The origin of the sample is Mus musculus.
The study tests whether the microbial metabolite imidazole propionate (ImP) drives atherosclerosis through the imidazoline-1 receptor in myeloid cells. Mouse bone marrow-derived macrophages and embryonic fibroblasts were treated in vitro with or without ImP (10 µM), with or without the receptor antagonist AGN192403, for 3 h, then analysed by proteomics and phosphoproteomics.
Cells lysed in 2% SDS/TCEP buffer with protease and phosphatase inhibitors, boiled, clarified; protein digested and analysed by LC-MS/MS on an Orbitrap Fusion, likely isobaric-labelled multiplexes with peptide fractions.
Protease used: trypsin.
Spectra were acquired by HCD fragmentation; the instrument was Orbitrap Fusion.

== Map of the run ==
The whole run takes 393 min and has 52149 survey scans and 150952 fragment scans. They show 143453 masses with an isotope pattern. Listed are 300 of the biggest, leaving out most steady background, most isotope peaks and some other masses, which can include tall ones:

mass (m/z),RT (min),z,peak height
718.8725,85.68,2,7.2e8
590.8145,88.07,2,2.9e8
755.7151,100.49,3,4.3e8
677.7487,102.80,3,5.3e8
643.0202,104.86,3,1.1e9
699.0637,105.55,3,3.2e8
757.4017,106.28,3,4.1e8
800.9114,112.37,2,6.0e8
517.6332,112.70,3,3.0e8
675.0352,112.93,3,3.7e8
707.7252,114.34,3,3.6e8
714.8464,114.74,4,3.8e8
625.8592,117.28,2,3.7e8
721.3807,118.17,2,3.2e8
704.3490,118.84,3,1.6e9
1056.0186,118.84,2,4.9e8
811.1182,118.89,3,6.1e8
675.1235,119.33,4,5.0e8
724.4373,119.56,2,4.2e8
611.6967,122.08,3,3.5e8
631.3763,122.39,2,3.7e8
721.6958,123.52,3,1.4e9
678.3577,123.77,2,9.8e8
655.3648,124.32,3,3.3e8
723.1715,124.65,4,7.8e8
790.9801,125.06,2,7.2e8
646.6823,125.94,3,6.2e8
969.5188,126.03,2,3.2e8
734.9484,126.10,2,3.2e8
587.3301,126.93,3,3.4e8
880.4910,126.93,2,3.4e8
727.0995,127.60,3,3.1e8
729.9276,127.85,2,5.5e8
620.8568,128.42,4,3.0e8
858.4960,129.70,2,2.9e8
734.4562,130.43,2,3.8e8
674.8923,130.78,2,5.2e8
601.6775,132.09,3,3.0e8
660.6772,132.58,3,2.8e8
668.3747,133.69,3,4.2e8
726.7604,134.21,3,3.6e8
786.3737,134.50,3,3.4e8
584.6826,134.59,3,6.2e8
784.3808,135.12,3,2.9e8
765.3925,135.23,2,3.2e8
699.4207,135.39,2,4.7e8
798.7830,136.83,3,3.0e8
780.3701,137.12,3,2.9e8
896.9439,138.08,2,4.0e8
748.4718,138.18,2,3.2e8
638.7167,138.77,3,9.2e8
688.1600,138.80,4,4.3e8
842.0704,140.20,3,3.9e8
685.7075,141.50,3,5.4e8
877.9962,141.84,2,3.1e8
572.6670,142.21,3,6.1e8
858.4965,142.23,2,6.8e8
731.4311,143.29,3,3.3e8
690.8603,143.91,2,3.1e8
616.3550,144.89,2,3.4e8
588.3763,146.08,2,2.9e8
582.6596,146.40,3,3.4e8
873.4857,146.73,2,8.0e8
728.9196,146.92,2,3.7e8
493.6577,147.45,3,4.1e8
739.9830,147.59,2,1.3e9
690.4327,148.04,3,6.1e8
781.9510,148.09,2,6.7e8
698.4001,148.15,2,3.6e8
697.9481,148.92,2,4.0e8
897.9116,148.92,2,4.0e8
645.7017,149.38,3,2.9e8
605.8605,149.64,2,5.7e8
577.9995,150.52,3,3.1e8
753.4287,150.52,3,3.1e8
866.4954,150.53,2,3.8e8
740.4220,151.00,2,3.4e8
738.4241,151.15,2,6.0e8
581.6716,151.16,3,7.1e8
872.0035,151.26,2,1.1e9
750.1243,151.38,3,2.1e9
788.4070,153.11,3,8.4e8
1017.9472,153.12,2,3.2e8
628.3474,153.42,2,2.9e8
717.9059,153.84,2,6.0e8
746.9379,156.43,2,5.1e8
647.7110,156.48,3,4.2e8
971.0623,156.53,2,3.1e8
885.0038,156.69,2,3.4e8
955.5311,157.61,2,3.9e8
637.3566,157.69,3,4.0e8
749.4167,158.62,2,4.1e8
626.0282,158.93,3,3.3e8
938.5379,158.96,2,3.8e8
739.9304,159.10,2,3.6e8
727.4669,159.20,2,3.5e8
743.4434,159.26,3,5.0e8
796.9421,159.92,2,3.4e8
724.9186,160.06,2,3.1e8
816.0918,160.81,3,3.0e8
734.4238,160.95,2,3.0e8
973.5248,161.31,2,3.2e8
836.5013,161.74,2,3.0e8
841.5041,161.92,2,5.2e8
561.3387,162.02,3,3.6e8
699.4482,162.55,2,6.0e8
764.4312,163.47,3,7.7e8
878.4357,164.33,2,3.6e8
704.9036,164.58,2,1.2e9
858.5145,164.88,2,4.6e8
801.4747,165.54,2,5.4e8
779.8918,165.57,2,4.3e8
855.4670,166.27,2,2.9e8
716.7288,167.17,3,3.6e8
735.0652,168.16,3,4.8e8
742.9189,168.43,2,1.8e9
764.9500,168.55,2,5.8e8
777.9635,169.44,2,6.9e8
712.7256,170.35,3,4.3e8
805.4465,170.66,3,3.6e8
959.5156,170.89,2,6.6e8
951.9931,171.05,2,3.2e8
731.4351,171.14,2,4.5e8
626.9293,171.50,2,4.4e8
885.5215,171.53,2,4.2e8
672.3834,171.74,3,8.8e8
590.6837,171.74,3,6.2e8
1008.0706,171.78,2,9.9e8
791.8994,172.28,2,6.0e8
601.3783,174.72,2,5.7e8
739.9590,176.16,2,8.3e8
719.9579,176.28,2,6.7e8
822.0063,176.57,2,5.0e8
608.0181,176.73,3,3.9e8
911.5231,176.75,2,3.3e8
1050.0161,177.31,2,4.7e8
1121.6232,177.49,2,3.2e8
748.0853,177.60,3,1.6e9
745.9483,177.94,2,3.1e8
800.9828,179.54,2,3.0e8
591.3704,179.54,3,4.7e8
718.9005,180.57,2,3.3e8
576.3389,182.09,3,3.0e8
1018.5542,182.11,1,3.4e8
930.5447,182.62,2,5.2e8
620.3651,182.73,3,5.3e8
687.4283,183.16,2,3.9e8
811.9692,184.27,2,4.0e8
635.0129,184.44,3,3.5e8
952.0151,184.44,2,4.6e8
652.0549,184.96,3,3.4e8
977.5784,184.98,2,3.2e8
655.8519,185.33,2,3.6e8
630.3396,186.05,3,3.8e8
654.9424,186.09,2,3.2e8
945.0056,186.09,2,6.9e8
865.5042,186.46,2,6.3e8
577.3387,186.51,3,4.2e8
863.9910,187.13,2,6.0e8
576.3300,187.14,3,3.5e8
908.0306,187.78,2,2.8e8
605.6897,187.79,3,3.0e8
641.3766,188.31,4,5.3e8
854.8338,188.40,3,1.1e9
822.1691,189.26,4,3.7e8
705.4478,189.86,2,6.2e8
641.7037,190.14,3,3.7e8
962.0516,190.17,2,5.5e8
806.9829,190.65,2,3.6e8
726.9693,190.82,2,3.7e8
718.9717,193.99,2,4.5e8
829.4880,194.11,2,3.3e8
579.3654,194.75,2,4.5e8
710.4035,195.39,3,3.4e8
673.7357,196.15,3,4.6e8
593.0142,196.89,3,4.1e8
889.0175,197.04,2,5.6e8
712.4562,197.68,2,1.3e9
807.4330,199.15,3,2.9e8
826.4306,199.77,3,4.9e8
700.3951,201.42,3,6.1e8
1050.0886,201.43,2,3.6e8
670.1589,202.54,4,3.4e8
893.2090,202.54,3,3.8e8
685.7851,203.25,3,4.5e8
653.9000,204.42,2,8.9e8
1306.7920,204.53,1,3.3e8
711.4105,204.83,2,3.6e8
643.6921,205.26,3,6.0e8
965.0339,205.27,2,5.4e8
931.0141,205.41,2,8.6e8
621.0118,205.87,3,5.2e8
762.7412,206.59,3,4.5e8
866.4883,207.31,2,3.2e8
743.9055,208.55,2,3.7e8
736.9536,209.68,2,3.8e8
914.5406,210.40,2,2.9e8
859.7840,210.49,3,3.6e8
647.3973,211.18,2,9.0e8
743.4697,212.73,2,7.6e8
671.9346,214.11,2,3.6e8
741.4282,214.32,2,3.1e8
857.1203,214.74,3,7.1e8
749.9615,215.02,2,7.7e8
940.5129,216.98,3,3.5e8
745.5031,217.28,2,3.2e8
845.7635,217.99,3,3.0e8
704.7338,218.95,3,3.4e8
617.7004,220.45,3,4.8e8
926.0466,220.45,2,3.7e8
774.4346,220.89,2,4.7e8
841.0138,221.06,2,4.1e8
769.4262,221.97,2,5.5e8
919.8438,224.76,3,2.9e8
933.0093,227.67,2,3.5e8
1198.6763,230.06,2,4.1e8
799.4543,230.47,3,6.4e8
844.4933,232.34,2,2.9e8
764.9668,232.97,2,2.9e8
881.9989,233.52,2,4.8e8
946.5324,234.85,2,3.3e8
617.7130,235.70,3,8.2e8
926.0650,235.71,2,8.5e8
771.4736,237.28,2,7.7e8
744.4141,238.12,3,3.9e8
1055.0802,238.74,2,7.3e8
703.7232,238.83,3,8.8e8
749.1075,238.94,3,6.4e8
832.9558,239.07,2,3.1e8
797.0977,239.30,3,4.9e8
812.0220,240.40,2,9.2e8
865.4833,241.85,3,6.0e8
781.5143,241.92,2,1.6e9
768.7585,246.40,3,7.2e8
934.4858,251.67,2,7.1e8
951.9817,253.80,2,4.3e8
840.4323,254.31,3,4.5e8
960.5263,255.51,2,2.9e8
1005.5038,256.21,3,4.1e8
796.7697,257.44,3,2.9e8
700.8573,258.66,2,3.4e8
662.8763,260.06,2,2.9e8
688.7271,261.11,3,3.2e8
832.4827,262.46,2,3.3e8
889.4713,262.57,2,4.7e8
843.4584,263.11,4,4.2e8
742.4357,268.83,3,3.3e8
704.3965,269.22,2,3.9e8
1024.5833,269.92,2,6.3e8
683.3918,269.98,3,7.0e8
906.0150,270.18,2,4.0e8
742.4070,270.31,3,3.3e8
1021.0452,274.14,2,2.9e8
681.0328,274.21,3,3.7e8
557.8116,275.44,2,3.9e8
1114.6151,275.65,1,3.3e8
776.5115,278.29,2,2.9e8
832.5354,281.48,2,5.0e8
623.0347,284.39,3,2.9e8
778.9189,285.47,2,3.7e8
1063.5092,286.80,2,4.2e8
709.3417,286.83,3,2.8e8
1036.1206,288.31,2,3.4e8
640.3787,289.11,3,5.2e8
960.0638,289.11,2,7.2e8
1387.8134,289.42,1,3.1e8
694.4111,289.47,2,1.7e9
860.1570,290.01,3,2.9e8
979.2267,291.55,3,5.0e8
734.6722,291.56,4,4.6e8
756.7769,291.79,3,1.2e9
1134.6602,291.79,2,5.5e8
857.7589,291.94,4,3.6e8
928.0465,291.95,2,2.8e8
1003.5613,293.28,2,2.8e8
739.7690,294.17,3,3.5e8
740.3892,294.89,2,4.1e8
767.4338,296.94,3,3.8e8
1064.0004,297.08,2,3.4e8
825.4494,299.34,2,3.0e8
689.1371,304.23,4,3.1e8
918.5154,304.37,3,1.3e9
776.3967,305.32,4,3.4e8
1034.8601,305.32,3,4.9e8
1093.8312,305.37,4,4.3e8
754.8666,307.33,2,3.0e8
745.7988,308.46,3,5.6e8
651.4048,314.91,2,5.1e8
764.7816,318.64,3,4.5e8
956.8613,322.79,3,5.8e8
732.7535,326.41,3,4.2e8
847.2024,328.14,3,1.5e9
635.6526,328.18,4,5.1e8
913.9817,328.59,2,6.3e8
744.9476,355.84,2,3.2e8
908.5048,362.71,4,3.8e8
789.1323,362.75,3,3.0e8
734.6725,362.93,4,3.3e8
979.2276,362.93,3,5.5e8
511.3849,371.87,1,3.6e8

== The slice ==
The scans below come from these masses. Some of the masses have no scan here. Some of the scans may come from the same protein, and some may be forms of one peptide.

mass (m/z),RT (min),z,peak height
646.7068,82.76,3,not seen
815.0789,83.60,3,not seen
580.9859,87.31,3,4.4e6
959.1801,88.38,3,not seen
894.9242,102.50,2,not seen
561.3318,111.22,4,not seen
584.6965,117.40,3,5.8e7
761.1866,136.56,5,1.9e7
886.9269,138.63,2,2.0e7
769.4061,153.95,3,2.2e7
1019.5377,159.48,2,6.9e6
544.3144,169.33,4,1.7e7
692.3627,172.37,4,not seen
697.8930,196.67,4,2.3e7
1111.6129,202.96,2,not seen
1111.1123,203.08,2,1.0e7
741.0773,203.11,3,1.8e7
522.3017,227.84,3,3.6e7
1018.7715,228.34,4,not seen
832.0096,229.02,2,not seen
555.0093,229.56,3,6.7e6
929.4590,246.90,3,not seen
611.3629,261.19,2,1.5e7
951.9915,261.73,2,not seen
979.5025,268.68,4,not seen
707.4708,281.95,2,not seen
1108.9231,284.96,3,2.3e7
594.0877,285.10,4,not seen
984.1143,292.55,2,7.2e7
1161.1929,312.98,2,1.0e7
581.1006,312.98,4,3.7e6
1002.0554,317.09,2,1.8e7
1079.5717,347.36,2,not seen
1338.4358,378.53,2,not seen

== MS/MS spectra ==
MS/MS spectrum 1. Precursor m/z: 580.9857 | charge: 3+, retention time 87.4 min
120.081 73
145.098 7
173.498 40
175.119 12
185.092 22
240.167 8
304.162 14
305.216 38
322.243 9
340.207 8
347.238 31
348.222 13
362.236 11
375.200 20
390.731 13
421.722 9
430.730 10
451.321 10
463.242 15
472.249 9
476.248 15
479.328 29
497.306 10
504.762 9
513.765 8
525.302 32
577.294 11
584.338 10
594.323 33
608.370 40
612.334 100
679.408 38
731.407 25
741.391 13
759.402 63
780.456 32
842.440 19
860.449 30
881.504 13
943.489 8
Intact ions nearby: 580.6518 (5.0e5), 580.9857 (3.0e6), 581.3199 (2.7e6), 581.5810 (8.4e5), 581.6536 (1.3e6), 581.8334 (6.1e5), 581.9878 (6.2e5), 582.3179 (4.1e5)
Interpreted peaks: y1 +R at 175.119, y6 at 731.407, y7 +E at 860.449, y7 2+ at 430.730, b4 at 780.456, b5 +T at 881.504, y7-H2O at 842.440, y7-H2O 2+ at 421.722, y8-H2O at 943.489, y8-H2O 2+ at 472.249, immonium F at 120.081, cleaved tag at 305.216
Putative peptide: [TMTpro]-QSFLTEVEQLSR
Chance of being right: 0.90
Protein: Interleukin-1 receptor-associated kinase 1 (Irak1, Q62406)

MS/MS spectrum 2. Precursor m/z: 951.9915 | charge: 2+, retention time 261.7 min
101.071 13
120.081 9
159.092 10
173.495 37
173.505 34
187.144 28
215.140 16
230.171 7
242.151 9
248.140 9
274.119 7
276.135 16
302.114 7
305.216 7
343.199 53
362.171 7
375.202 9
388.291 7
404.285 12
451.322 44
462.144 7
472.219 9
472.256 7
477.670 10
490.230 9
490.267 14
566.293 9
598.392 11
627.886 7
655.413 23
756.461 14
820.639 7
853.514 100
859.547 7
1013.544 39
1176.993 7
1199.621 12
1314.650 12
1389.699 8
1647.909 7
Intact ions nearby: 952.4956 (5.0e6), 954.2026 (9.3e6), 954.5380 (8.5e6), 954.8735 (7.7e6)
Interpreted peaks: nothing assigned
Putative peptide: not identified

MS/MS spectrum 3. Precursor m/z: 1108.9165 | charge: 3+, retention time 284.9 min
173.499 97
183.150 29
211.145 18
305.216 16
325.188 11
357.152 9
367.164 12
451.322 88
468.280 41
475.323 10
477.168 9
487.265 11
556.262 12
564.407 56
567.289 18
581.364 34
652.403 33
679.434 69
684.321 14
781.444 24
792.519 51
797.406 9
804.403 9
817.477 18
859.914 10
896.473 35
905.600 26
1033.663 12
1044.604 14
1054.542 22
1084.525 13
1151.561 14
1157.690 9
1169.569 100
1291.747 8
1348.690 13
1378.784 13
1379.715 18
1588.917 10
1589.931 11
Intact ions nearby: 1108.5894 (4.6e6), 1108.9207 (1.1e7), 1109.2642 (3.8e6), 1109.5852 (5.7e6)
Interpreted peaks: y5 at 487.265, y14 at 1348.690, b2 +[TMTpro]-VA at 475.323, b6 at 817.477, b8 +VQ at 1044.604, b9 +L at 1157.690, cleaved tag at 305.216
Putative peptide: [TMTpro]-VALGDGVQLPPGDYSTTPGGTLFSTTPGGTR picked at isotope +1
Chance of being right: 0.60
Protein: Eukaryotic translation initiation factor 4E-binding protein 1 (Eif4ebp1, Q60876), if the peptide is right

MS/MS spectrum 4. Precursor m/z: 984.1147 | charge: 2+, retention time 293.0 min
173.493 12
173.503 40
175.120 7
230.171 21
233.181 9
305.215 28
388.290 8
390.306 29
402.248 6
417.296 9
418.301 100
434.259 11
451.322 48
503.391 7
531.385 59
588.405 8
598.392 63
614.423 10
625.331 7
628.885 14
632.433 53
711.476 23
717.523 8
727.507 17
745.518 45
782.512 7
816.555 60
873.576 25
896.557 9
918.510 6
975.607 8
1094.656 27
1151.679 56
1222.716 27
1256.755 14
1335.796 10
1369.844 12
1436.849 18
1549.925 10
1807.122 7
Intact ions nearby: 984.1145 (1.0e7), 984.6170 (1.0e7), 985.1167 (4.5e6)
Interpreted peaks: y1 +K[TMTpro] at 451.322, y2 +F at 598.392, y3 +I at 711.476, y4 +A at 782.512, y5 +N at 896.557, y7 +PT at 1094.656, y8 +G at 1151.679, y9 +A at 1222.716, y10 +L at 1335.796, y11 +T at 1436.849, y12 +I at 1549.925, b1 +[TMTpro]-I at 418.301, b2 +I at 531.385, b3 +T at 632.433, b4 +L at 745.518, b5 +A at 816.555, b6 +G at 873.576, b10 at 1256.755, b11 +I at 1369.844, b3-H2O at 614.423, b4-H2O at 727.507, a1 at 390.306, a2 at 503.391, a4 at 717.523, precursor-NH3 2+ at 975.607, cleaved tag at 305.215
Putative peptide: [TMTpro]-IITLAGPTNAIFK[TMTpro]
Chance of being right: 0.99
Protein: Poly(rC)-binding protein 2 (Pcbp2, Q61990)

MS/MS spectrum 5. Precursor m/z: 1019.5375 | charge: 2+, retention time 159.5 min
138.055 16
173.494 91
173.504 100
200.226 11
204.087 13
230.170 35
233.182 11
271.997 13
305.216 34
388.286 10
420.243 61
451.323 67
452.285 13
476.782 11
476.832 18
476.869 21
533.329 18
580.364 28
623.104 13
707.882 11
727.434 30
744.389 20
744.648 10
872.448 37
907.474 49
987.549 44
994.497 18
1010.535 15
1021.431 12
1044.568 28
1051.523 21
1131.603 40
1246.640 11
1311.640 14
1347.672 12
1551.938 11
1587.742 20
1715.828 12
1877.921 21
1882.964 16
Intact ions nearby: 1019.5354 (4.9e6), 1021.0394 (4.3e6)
Interpreted peaks: y1 +K[TMTpro] at 451.323, y2 +E at 580.364, y3 +F at 727.434, y5 +PY at 987.549, y6 +G at 1044.568, y7 +S at 1131.603, y8 +D at 1246.640, y9 +T at 1347.672, b1 +[TMTpro]-D at 420.243, b2 +L at 533.329, b6 at 907.474, b7 +S at 994.497, b8 +G at 1051.523, b10 +PY at 1311.640, b12 +FE at 1587.742, precursor-H2O 2+ at 1010.535, cleaved tag at 305.216
Putative peptide: [TMTpro]-DLGTTDSGPYFEK[TMTpro]
Chance of being right: 0.99
Protein: Trinucleotide repeat-containing gene 6B protein (Tnrc6b, Q8BKI2)

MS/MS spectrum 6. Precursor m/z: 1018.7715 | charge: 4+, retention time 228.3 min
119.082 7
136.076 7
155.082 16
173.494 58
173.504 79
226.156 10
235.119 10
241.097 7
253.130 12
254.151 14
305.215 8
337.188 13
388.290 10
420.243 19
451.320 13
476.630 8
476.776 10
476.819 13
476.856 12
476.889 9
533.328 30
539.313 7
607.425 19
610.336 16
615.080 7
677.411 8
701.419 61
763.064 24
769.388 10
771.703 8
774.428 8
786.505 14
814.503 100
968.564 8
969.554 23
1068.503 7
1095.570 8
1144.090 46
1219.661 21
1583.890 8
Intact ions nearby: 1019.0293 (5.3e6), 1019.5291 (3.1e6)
Interpreted peaks: y2 +K[TMTpro]R at 607.425, y8 at 1219.661, y8 2+ at 610.336, y11 2+ +SQL at 774.428, y17 2+ at 1095.570, y18 2+ +P at 1144.090, y18 3+ at 763.064, b1 +[TMTpro]-D at 420.243, b2 +L at 533.328, b4 +PA at 701.419, b5 +I at 814.503, a5 at 786.505, int(PG) at 155.082, int(PGV) at 254.151, cleaved tag at 305.215
Putative peptide: [TMTpro]-DLPAIPGVTSPTSDEPPMQASQSQLPSSPEDK[TMTpro]R picked at isotope +1
Chance of being right: 0.85
Protein: Eukaryotic translation initiation factor 4E-binding protein 1 (Eif4ebp1, Q60876)

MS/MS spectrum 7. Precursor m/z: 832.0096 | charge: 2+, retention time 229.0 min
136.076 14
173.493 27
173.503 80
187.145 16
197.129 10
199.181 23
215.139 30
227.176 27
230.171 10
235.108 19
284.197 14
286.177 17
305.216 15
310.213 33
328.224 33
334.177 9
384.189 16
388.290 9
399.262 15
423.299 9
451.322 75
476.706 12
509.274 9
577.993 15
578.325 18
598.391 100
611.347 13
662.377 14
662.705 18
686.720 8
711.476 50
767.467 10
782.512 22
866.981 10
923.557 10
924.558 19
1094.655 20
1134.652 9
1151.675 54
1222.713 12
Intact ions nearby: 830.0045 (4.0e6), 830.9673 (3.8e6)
Compared with scan 4, the neutral mass is about 304.21 Da lighter. Recurring here: scan 4's y1, y2, y3, y4, y7, y8 and y9. Shifted by that mass: scan 4's b2 to 227.176, b3 to 328.224.
Interpreted peaks: y1 +K[TMTpro] at 451.322, y2 +F at 598.391, y3 +I at 711.476, y4 +A at 782.512, y7 +PTN at 1094.655, y8 +G at 1151.675, y9 +A at 1222.713, b2 +II at 227.176, b3 +T at 328.224, b8 at 767.467, y8-NH3 at 1134.652, b3-H2O at 310.213, b4-H2O at 423.299, a2 at 199.181, int(IT-CO) at 187.145, int(IT-H2O) at 197.129, int(IT) at 215.139, int(TLA) at 286.177, int(PTNA) at 384.189, int(ITLA) at 399.262, cleaved tag at 305.216
Putative peptide: IITLAGPTNAIFK[TMTpro]
Chance of being right: 0.99
Protein: Poly(rC)-binding protein 2 (Pcbp2, Q61990)

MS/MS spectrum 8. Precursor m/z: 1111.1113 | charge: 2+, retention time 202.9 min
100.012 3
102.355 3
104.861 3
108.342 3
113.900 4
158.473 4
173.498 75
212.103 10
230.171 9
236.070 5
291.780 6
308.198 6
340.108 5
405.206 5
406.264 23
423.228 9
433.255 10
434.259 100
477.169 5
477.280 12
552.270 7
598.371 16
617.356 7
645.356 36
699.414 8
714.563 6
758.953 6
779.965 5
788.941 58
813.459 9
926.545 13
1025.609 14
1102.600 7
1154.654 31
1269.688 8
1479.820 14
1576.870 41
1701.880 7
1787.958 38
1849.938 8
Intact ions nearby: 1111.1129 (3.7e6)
Interpreted peaks: y6 at 598.371, y7 +T at 699.414, y8 +N at 813.459, y9 +I at 926.545, y10 +V at 1025.609, y11 +E at 1154.654, y12 +D at 1269.688, y14 +PI at 1479.820, y15 +P at 1576.870, y15 2+ at 788.941, y17 +PN at 1787.958, b1 +[TMTpro]-E at 434.259, b3 +PN at 645.356, a1 at 406.264, a3 at 617.356, precursor-NH3 2+ at 1102.600, int(PN) at 212.103, int(PPI) at 308.198, int(PPID) at 423.228, int(PPIDE) at 552.270
Putative peptide: [TMTpro]-EPNPPIDEVINTPGVVAR
Chance of being right: 0.99
Protein: Importin subunit alpha-5 (Kpna1, Q60960)

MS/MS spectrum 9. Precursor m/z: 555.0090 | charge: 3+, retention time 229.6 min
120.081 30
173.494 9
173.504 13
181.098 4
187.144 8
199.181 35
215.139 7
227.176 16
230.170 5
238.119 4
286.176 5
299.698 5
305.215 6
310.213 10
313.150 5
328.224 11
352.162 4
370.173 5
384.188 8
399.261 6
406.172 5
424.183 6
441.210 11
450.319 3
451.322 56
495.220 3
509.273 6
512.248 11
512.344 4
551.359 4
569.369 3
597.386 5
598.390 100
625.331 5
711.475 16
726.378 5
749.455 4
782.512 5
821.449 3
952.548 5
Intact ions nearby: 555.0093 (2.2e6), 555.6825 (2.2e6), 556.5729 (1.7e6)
Same neutral mass as scan 7, at another charge. Recurring here: scan 7's b2, b3, y1, y2, y3 and y4.
Interpreted peaks: y1 +K[TMTpro] at 451.322, y2 +F at 598.390, y2 2+ at 299.698, y3 +I at 711.475, y4 +A at 782.512, b2 +II at 227.176, b3 +T at 328.224, b5 +LA at 512.344, b6 +G at 569.369, b10 at 952.548, b3-H2O at 310.213, b6-H2O at 551.359, b8-H2O at 749.455, a2 at 199.181, int(IT-CO) at 187.144, int(IT) at 215.139, int(TLA) at 286.176, int(PTN) at 313.150, int(GPTN) at 370.173, int(PTNA) at 384.188, int(ITLA) at 399.261, immonium F at 120.081, cleaved tag at 305.215
Putative peptide: IITLAGPTNAIFK[TMTpro]
Chance of being right: 0.99
Protein: Poly(rC)-binding protein 2 (Pcbp2, Q61990)

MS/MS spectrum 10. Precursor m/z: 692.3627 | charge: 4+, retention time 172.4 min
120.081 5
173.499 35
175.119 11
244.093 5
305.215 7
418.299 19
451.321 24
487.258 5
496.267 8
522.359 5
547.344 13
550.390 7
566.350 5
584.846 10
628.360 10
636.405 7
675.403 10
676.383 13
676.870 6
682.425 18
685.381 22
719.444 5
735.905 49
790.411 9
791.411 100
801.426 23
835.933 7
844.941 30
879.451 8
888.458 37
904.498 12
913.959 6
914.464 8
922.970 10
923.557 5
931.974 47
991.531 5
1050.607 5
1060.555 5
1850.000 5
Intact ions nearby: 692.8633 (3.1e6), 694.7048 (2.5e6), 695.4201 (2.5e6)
Interpreted peaks: y1 +R at 175.119, y6 at 682.425, y11 2+ at 584.846, y12 2+ +S at 628.360, y13 2+ +N at 685.381, y14 2+ +T at 735.905, y15 2+ +M at 801.426, y16 2+ +S at 844.941, y17 2+ +S at 888.458, y18 2+ +S at 931.974, b1 +[TMTpro]-L at 418.299, b2 +E at 547.344, b3 +E at 676.383, b4 +D at 791.411, b5 +I at 904.498, b6 +S at 991.531, y10-NH3 at 1050.607, y13-NH3 2+ at 676.870, y16-H2O 2+ at 835.933, y17-H2O 2+ at 879.451, y18-H2O 2+ at 922.970, b7-H2O at 1060.555, cleaved tag at 305.215
Putative peptide: [TMTpro]-LEEDISSSMTNSTAASRPPVTLR
Chance of being right: 0.99
Protein: Poly(rC)-binding protein 2 (Pcbp2, Q61990)

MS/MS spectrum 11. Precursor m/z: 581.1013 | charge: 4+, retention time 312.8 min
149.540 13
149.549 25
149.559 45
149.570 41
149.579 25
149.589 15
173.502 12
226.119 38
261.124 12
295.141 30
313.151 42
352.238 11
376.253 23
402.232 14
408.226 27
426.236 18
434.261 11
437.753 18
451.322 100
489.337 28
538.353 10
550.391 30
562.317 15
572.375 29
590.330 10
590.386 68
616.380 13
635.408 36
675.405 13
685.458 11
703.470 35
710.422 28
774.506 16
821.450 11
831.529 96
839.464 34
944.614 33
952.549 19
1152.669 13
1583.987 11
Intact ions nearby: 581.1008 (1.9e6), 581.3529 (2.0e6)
Interpreted peaks: y1 +K[TMTpro] at 451.322, y2 +V at 550.391, y3 +C[Carbamidomethyl] at 710.422, y4 +E at 839.464, y5 +I at 952.549, y7 +SI at 1152.669, b1 +[TMTpro]-A at 376.253, b2 +I at 489.337, b3 +T at 590.386, b4 +I at 703.470, b5 +A at 774.506, b6 +G at 831.529, b7 +I at 944.614, y4-H2O at 821.450, b3-H2O at 572.375, b4-H2O at 685.458, int(PQ) at 226.119, int(PQS-H2O) at 295.141, int(PQS) at 313.151, int(IPQS) at 426.236
Putative peptide: [TMTpro]-AITIAGIPQSIIEC[Carbamidomethyl]VK[TMTpro]
Chance of being right: 0.99
Protein: Poly(rC)-binding protein 2 (Pcbp2, Q61990)

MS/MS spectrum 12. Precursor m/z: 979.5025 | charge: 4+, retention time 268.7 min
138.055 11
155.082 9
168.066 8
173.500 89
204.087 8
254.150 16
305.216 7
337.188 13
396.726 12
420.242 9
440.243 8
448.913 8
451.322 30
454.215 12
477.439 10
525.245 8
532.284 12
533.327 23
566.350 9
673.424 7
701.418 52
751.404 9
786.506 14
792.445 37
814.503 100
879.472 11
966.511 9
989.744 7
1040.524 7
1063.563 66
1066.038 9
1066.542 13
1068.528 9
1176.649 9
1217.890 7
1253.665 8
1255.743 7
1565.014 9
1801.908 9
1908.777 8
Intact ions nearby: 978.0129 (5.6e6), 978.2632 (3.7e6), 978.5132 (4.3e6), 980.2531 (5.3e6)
Interpreted peaks: y1 +K[TMTpro] at 451.322, y2 +D at 566.350, y4 +PE at 792.445, y4 2+ at 396.726, y5 +S at 879.472, y5 2+ at 440.243, y6 +S at 966.511, y7 +P at 1063.563, y7 2+ at 532.284, y8 +L at 1176.649, y17 2+ at 1066.038, b1 +[TMTpro]-D at 420.242, b2 +L at 533.327, b4 +PA at 701.418, b5 +I at 814.503, y11-H2O 2+ at 751.404, a4 at 673.424, a5 at 786.506, int(PG) at 155.082, int(PGV) at 254.150, int(PPMQ) at 454.215, cleaved tag at 305.216, y17 2+ iso1 at 1066.542
Putative peptide: [TMTpro]-DLPAIPGVTSPTSDEPPMQASQSQLPSSPEDK[TMTpro]
Chance of being right: 0.90
Protein: Eukaryotic translation initiation factor 4E-binding protein 1 (Eif4ebp1, Q60876)

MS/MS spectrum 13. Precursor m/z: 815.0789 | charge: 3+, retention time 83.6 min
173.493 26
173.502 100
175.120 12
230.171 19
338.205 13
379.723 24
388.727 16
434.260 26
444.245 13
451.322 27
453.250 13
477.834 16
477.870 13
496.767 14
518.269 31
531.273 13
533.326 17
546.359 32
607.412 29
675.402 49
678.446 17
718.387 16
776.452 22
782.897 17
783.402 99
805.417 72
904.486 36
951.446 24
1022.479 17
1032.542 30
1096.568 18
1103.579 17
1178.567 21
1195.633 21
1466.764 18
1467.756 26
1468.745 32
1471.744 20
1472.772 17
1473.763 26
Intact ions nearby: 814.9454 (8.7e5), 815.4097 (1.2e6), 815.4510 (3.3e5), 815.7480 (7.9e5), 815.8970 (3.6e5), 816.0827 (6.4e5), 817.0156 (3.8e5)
Interpreted peaks: y1 +R at 175.120, y5 at 518.269, y7 +TV at 718.387, y8 +S at 805.417, y9 +V at 904.486, y10 +Q at 1032.542, y11 +A at 1103.579, b3 +[TMTpro]-GAL at 546.359, b4 +E at 675.402, b5 +T at 776.452
Putative peptide: [TMTpro]-GALETESSSSSAQVSTVGQASR
Chance of being right: 0.90
Protein: Trinucleotide repeat-containing gene 6B protein (Tnrc6b, Q8BKI2)
Probably co-isolated: [TMTpro]-EVC[Carbamidomethyl]EEAGVK[TMTpro]/2 at m/z 814.95, with y1 at 451.322, b2 at 533.326, y3 at 607.412, y4 at 678.446, b5 at 951.446, b6 at 1022.479, y7 at 1096.568, b8 at 1178.567, y8 at 1195.633

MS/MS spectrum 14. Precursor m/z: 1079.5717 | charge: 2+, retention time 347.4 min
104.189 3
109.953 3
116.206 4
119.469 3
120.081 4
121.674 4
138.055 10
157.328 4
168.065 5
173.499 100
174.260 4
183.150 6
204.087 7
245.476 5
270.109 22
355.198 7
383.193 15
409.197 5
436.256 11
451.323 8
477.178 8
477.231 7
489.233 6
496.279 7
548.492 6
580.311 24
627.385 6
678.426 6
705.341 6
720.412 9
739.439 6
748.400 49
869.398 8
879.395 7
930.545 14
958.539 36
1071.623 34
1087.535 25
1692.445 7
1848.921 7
Interpreted peaks: y8 at 705.341, y12 at 1087.535, b1 +[TMTpro]-M at 436.256, b3 +GS at 580.311, b5 +PA at 748.400, b7 +PL at 958.539, b8 +L at 1071.623, a7 at 930.545, int(PGD) at 270.109, int(LPGD) at 383.193, int(PGDLL) at 496.279
Putative peptide: [TMTpro]-MGSPAPLLPGDLLGGGSDSI
Chance of being right: 0.90
Protein: Trinucleotide repeat-containing gene 6B protein (Tnrc6b, Q8BKI2)

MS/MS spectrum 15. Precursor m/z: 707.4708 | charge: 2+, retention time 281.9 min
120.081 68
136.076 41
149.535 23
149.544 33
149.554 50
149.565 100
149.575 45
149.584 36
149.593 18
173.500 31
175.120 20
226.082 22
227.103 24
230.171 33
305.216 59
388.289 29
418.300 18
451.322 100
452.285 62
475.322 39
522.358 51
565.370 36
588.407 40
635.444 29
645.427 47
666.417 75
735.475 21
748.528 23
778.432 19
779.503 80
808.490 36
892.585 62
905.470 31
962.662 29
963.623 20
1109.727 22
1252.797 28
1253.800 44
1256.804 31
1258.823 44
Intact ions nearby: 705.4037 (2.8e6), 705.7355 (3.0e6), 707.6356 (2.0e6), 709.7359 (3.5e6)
Interpreted peaks: y1 +K[TMTpro] at 451.322, y2 +A at 522.358, y3 +L at 635.444, y4 +L at 748.528, y6 +LT at 962.662, b1 +[TMTpro]-F at 452.285, b2 +L at 565.370, b3 +T at 666.417, b4 +L at 779.503, b5 +L at 892.585, b6 +A at 963.623, immonium F at 120.081, cleaved tag at 305.216
Putative peptide: [TMTpro]-FLTLLAK[TMTpro]
Chance of being right: 0.99
Protein: Spectrin alpha chain, erythrocytic 1 (Spta1, P08032)

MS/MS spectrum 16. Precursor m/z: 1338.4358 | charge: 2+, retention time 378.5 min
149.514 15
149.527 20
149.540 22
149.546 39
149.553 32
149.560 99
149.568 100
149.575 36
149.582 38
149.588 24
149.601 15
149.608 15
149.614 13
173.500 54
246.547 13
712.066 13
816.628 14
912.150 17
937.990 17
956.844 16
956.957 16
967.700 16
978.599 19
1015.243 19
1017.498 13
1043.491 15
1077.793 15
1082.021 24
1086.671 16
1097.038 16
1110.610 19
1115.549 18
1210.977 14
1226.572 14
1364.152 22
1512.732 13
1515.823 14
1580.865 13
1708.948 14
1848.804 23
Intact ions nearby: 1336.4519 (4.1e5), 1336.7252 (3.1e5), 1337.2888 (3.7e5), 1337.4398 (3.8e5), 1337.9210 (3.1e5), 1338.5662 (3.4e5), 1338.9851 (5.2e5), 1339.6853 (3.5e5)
Interpreted peaks: nothing assigned
Putative peptide: unidentified

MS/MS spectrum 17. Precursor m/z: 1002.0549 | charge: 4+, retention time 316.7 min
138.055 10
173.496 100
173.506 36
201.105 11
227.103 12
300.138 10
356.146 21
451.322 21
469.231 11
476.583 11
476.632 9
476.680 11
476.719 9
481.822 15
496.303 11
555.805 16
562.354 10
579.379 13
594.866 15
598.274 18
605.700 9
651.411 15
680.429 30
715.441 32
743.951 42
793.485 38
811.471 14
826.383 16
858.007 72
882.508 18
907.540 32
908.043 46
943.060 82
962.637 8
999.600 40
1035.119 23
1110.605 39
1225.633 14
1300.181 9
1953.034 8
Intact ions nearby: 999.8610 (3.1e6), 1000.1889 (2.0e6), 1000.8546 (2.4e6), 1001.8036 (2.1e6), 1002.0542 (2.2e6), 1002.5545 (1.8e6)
Interpreted peaks: nothing assigned
Putative peptide: no peptide assigned

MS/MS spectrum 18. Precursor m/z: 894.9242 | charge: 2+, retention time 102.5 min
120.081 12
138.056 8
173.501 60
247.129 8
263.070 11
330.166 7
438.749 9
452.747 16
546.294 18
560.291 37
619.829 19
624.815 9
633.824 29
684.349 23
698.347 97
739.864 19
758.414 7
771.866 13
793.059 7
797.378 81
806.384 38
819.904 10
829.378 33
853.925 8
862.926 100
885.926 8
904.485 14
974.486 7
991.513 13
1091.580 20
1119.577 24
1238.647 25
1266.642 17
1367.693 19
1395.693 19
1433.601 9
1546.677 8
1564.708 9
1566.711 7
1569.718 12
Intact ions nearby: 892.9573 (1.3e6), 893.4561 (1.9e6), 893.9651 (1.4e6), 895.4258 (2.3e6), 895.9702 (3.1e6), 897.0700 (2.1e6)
Interpreted peaks: y2 +DI at 247.129, b6 at 904.485, b6 2+ at 452.747, b7 +S at 991.513, b8 +Q at 1119.577, b8 2+ at 560.291, b9 +F at 1266.642, b9 2+ at 633.824, b10 +E at 1395.693, b10 2+ at 698.347, b11 2+ +M[Oxidation] at 771.866, b12 2+ +D at 829.378, y3-CH4SO at 330.166, b5-NH3 at 758.414, b7-NH3 at 974.486, b9-H2O 2+ at 624.815, a8 at 1091.580, a9 at 1238.647, a10 at 1367.693, precursor-CH4SO 2+ at 862.926, precursor-H2O 2+ at 885.926, int(M[Oxidation]D) at 263.070, immonium F at 120.081
Putative peptide: [TMTpro]-RAGGEESQFEM[Oxidation]DI
Chance of being right: 0.99
Protein: Eukaryotic translation initiation factor 4E-binding protein 1 (Eif4ebp1, Q60876)

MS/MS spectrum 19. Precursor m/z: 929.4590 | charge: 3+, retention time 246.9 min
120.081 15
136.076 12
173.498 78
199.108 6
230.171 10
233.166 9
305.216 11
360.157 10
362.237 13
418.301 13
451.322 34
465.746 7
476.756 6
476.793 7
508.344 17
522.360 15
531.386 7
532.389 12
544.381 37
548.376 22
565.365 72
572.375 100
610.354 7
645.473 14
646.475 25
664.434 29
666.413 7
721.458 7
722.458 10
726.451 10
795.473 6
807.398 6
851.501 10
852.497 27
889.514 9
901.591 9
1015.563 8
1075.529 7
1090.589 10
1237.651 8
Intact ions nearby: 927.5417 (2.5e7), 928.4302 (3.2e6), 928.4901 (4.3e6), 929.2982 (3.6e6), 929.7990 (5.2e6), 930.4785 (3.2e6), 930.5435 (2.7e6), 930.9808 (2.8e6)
Interpreted peaks: y1 +K[TMTpro] at 451.322, y2 +G at 508.344, y3 +G at 565.365, y4 +V at 664.434, y5 +M at 795.473, y6 +G at 852.497, y7 +Y at 1015.563, b1 +[TMTpro]-G at 362.237, b3 +PI at 572.375, b5 +PG at 726.451, b6 +Y at 889.514, b9 +GSG at 1090.589, b10 +F at 1237.651, a3 at 544.381, immonium F at 120.081, immonium Y at 136.076, cleaved tag at 305.216
Putative peptide: [TMTpro]-GPIPGYGSGFSSGGMDYGMVGGK[TMTpro]
Chance of being right: 0.90
Protein: Trinucleotide repeat-containing gene 6B protein (Tnrc6b, Q8BKI2)

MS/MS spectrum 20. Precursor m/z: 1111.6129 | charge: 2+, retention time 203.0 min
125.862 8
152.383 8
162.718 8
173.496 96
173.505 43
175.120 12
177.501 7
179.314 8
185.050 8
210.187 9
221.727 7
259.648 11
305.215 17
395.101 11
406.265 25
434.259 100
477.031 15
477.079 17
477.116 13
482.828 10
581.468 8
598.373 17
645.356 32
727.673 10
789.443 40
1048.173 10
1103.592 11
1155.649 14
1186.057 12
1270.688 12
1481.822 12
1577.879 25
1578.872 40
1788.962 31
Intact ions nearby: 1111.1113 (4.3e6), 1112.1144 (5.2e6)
Relative to scan 8, this peptide measures about 1.00 Da heavier. The peaks in common include scan 8's b1, b3 and y6. Moved by the same mass, divided by the ion's charge: scan 8's y11 to 1155.649, y12 to 1270.688, y15 to 1577.879, y15 2+ to 789.443, y17 to 1788.962.
Interpreted peaks: y1 +R at 175.120, y6 at 598.373, y11 at 1155.649, y12 +D at 1270.688, y15 +PPI at 1577.879, y15 2+ at 789.443, y17 +PN at 1788.962, b1 +[TMTpro]-E at 434.259, b3 +PN at 645.356, a1 at 406.265, cleaved tag at 305.215, y15 iso1 at 1578.872
Putative peptide: [TMTpro]-EPNPPIDEVIN[Deamidated]TPGVVAR
Chance of being right: 0.55
Protein: Importin subunit alpha-5 (Kpna1, Q60960), if the peptide is right

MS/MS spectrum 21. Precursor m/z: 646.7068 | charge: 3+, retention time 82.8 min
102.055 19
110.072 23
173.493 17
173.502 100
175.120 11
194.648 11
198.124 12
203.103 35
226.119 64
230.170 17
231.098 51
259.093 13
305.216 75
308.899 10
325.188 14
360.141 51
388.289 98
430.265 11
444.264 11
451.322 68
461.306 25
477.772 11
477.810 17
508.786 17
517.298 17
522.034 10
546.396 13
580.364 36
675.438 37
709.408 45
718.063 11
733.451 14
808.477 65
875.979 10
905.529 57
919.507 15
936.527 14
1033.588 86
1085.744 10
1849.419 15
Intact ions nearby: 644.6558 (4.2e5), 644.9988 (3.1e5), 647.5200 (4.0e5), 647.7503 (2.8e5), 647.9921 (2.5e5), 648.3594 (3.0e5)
Interpreted peaks: y1 +K[TMTpro] at 451.322, y2 +E at 580.364, y3 +E at 709.408, y4 +V at 808.477, y5 +Q at 936.527, y6 +P at 1033.588, y6 2+ at 517.298, y7 2+ +K[TMTpro] at 733.451, b2 +TE at 231.098, b3 +E at 360.141, b5 +LK[TMTpro] at 905.529, y5-NH3 at 919.507, y6-NH3 2+ at 508.786, b5-H2O 2+ at 444.264, a2 at 203.103, int(PQ-CO) at 198.124, int(PQ) at 226.119, int(EE) at 259.093, int(PQV) at 325.188, int(LK[TMTpro]) at 546.396, int(ELK[TMTpro]) at 675.438, immonium E at 102.055, cleaved tag at 305.216
Putative peptide: TEELK[TMTpro]PQVEEK[TMTpro]
Chance of being right: 0.99
Protein: Ras GTPase-activating protein-binding protein 2 (G3bp2, P97379)

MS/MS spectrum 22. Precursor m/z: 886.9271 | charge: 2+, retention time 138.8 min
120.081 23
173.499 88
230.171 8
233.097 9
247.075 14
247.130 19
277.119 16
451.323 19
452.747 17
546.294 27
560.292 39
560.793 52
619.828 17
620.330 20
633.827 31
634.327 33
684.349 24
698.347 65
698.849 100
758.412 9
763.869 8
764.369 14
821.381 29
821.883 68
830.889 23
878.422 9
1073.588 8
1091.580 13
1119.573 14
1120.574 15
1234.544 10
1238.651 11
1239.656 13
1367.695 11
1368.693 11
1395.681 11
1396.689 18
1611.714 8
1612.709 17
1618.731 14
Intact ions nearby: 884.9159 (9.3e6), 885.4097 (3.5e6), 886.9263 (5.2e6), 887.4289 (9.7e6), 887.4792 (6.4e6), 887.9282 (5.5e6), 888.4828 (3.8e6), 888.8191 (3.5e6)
Relative to scan 18, the neutral mass is about 15.99 Da lighter. Shared peaks include that scan's b6 2+, b8, b8 2+, b9 2+, b10, b10 2+ and y2. Moved by the same mass, divided by the ion's charge: scan 18's b11 2+ to 763.869, b12 2+ to 821.381.
Interpreted peaks: y2 +DI at 247.130, b6 2+ at 452.747, b8 +SQ at 1119.573, b8 2+ at 560.292, b9 2+ +F at 633.827, b10 +E at 1395.681, b10 2+ at 698.347, b11 2+ +M at 763.869, b12 2+ +D at 821.381, b5-NH3 at 758.412, a8 at 1091.580, a10 at 1367.695, precursor-NH3 2+ at 878.422, immonium F at 120.081, b8 2+ iso1 at 560.793, b9 2+ iso1 at 634.327, b10 2+ iso1 at 698.849, b11 2+ iso1 at 764.369, b8 iso1 at 1120.574, a10 iso1 at 1368.693
Putative peptide: [TMTpro]-RAGGEESQFEMDI
Chance of being right: 0.99
Protein: Eukaryotic translation initiation factor 4E-binding protein 1 (Eif4ebp1, Q60876)

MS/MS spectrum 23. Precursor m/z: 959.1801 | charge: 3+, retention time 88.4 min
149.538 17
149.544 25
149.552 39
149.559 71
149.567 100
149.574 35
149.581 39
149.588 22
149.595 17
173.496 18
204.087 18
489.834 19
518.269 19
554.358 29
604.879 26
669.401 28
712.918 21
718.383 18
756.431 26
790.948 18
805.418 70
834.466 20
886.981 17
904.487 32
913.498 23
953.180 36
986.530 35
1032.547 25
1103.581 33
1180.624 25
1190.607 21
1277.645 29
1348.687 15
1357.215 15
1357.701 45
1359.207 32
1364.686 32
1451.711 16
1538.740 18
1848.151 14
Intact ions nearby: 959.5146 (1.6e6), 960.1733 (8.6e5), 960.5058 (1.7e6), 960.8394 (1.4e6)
Against scan 13, this peptide measures about 432.30 Da heavier. The peaks in common include that scan's y5, y7, y8, y9, y10 and y11.
Interpreted peaks: y5 at 518.269, y7 +TV at 718.383, y8 +S at 805.418, y9 +V at 904.487, y10 +Q at 1032.547, y11 +A at 1103.581, y12 +S at 1190.607, y13 +S at 1277.645, y14 +S at 1364.686, y15 +S at 1451.711, y16 +S at 1538.740, b4 2+ at 489.834, b5 2+ +E at 554.358, b6 2+ +T at 604.879, b7 2+ +E at 669.401, b8 2+ +S at 712.918, b9 2+ +S at 756.431, b12 2+ +SSS at 886.981, b14 2+ +AQ at 986.530, b10-H2O 2+ at 790.948, b11-H2O 2+ at 834.466, b13-H2O 2+ at 913.498, precursor-H2O 3+ at 953.180
Putative peptide: [TMTpro]-K[TMTpro]GALETESSSSSAQVSTVGQASR
Chance of being right: 0.99
Protein: Trinucleotide repeat-containing gene 6B protein (Tnrc6b, Q8BKI2)

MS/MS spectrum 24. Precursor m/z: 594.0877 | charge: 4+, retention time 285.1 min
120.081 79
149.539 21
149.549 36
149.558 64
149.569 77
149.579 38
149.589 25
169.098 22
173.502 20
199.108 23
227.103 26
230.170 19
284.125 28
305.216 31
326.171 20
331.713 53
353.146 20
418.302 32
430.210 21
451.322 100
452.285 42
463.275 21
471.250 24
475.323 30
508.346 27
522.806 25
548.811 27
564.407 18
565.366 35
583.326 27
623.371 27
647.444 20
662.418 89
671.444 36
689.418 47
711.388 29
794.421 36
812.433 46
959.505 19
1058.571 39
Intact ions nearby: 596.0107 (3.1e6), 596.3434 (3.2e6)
Interpreted peaks: y1 +K[TMTpro] at 451.322, y2 +N at 565.366, y3 +P at 662.418, y3 2+ at 331.713, b1 +[TMTpro]-F at 452.285, b2 +M at 583.326, b3 +Q at 711.388, b4 +T at 812.433, b5 +F at 959.505, b6 +V at 1058.571, b4-H2O at 794.421, int(AP) at 169.098, int(PE-CO) at 199.108, int(PE) at 227.103, int(PEG) at 284.125, immonium F at 120.081, cleaved tag at 305.216
Putative peptide: [TMTpro]-FMQTFVLAPEGSVPNK[TMTpro]
Chance of being right: 0.90
Protein: Ras GTPase-activating protein-binding protein 2 (G3bp2, P97379)

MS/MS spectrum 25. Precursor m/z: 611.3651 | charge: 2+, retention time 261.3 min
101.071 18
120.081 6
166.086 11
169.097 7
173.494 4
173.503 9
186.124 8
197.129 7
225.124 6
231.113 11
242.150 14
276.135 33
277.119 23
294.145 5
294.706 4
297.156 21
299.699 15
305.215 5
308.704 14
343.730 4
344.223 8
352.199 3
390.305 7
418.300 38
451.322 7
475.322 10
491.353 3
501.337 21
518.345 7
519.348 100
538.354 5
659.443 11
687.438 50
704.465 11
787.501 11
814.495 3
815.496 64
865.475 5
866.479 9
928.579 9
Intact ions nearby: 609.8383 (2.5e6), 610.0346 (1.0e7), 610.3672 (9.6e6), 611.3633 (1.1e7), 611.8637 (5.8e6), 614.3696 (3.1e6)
Interpreted peaks: y1 +F at 166.086, y2 +Q at 294.145, b1 +[TMTpro]-L at 418.300, b2 +T at 519.348, b4 +PA at 687.438, b5 +Q at 815.496, b6 +L at 928.579, y2-H2O at 276.135, y2-NH3 at 277.119, b2-H2O at 501.337, a1 at 390.305, a2 at 491.353, a4 at 659.443, a5 at 787.501, int(PA) at 169.097, int(QL) at 242.150, int(PAQ) at 297.156, immonium Q at 101.071, immonium F at 120.081, cleaved tag at 305.215
Putative peptide: [TMTpro]-LTPAQLQF
Chance of being right: 0.99
Protein: Cytochrome c oxidase assembly factor 3 homolog, mitochondrial (Coa3, Q9D2R6)

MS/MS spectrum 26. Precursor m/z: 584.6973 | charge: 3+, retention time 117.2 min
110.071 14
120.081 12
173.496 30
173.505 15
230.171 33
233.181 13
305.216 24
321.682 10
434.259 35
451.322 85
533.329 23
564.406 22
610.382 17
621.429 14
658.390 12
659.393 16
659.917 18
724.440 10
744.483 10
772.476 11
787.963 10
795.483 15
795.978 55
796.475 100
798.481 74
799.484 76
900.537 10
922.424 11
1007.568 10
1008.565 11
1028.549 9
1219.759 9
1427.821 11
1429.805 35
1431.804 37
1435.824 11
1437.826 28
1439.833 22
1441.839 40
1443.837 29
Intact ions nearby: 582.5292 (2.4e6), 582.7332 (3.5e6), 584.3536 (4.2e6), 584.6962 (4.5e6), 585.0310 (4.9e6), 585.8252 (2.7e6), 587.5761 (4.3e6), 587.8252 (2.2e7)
Interpreted peaks: y1 +K[TMTpro] at 451.322, y2 +I at 564.406, y8 at 1219.759, y8 2+ at 610.382, b2 +[TMTpro]-DL at 533.329, cleaved tag at 305.216
Putative peptide: [TMTpro]-DLSQILVDIK[TMTpro]
Chance of being right: 0.25
Alternative assignments: [TMTpro]-DISQILVDIK[TMTpro], 0.25
The sequence fits with Ile and with Leu.
Protein: Enhancer of polycomb homolog 1 (Epc1, Q8C9X6), if the peptide is right

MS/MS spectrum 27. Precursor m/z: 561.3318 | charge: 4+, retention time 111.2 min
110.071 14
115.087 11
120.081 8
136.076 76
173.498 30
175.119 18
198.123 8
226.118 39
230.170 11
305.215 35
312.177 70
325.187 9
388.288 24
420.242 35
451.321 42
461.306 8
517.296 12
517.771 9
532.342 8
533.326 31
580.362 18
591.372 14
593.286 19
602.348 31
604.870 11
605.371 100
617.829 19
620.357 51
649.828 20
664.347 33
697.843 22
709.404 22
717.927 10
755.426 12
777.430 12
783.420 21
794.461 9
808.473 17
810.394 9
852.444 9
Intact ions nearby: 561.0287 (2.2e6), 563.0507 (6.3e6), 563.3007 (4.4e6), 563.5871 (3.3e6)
Compared with scan 21, the neutral mass is about 304.20 Da heavier. Shared peaks include scan 21's y1, y2, y3, y4 and y6 2+. Moved by the same mass: scan 21's b3 to 664.347.
Interpreted peaks: y1 +K[TMTpro] at 451.321, y2 +E at 580.362, y3 +E at 709.404, y4 +V at 808.473, y6 2+ +PQ at 517.296, b3 +[TMTpro]-TEE at 664.347, b4 +L at 777.430, b5 2+ +K[TMTpro] at 605.371, b7 2+ +PQ at 717.927, int(PQV) at 325.187, cleaved tag at 305.215
Putative peptide: [TMTpro]-TEELK[TMTpro]PQVEEK[TMTpro]
Chance of being right: 0.99
Protein: Ras GTPase-activating protein-binding protein 2 (G3bp2, P97379)

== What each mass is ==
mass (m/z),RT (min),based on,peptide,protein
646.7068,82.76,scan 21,TEELK[TMTpro]PQVEEK[TMTpro],G3bp2
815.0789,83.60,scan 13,[TMTpro]-GALETESSSSSAQVSTVGQASR,Tnrc6b
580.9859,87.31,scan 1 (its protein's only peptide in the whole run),[TMTpro]-QSFLTEVEQLSR,Irak1 (rests on one peptide)
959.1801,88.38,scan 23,[TMTpro]-K[TMTpro]GALETESSSSSAQVSTVGQASR,Tnrc6b
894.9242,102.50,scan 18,[TMTpro]-RAGGEESQFEM[Oxidation]DI,Eif4ebp1
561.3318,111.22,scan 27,[TMTpro]-TEELK[TMTpro]PQVEEK[TMTpro],G3bp2
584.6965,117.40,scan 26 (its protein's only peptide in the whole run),[TMTpro]-DLSQILVDIK[TMTpro] (only a guess),"Epc1, if the peptide is right (rests on one peptide)"
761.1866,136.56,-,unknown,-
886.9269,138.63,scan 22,[TMTpro]-RAGGEESQFEMDI,Eif4ebp1
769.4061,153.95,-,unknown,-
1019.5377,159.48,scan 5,[TMTpro]-DLGTTDSGPYFEK[TMTpro],Tnrc6b
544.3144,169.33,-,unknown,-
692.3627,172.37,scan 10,[TMTpro]-LEEDISSSMTNSTAASRPPVTLR,Pcbp2
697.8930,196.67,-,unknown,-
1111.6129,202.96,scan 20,[TMTpro]-EPNPPIDEVIN[Deamidated]TPGVVAR (uncertain),"Kpna1, if the peptide is right"
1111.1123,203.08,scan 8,[TMTpro]-EPNPPIDEVINTPGVVAR,Kpna1
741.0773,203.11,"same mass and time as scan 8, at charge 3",[TMTpro]-EPNPPIDEVINTPGVVAR,Kpna1
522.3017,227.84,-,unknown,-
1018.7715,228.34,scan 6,[TMTpro]-DLPAIPGVTSPTSDEPPMQASQSQLPSSPEDK[TMTpro]R picked at isotope +1,Eif4ebp1
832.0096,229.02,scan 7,IITLAGPTNAIFK[TMTpro],Pcbp2
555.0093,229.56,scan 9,IITLAGPTNAIFK[TMTpro],Pcbp2
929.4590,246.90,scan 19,[TMTpro]-GPIPGYGSGFSSGGMDYGMVGGK[TMTpro],Tnrc6b
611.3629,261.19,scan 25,[TMTpro]-LTPAQLQF,Coa3
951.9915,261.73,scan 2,unknown,-
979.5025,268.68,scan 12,[TMTpro]-DLPAIPGVTSPTSDEPPMQASQSQLPSSPEDK[TMTpro],Eif4ebp1
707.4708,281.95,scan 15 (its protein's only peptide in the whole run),[TMTpro]-FLTLLAK[TMTpro],Spta1 (rests on one peptide)
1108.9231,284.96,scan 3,[TMTpro]-VALGDGVQLPPGDYSTTPGGTLFSTTPGGTR picked at isotope +1 (uncertain),"Eif4ebp1, if the peptide is right"
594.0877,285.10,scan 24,[TMTpro]-FMQTFVLAPEGSVPNK[TMTpro],G3bp2
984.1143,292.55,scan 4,[TMTpro]-IITLAGPTNAIFK[TMTpro],Pcbp2
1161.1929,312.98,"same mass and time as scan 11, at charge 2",[TMTpro]-AITIAGIPQSIIEC[Carbamidomethyl]VK[TMTpro],Pcbp2
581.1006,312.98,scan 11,[TMTpro]-AITIAGIPQSIIEC[Carbamidomethyl]VK[TMTpro],Pcbp2
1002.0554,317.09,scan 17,unknown,-
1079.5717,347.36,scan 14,[TMTpro]-MGSPAPLLPGDLLGGGSDSI,Tnrc6b
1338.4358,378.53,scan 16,unknown,-

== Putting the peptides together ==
- Scans 4, 7, 9, 10 and 11: 3 peptides of Poly(rC)-binding protein 2 (Pcbp2, Q61990). These scans cover residues 58-70, 79-101 and 145-160 of its 362 residues.
- Scans 5, 13, 14, 19 and 23: 5 peptides of Trinucleotide repeat-containing gene 6B protein (Tnrc6b, Q8BKI2). These scans cover residues 359-381, 1155-1167, 1343-1365 and 1791-1810 of its 1810 residues.
- Scans 6, 12, 18 and 22: 3 peptides of Eukaryotic translation initiation factor 4E-binding protein 1 (Eif4ebp1, Q60876). These scans cover residues 73-117 of its 117 residues. Scan 3 may belong here too.
- Scans 21, 24 and 27: 2 peptides of Ras GTPase-activating protein-binding protein 2 (G3bp2, P97379). These scans cover residues 108-123 and 206-216 of its 482 residues.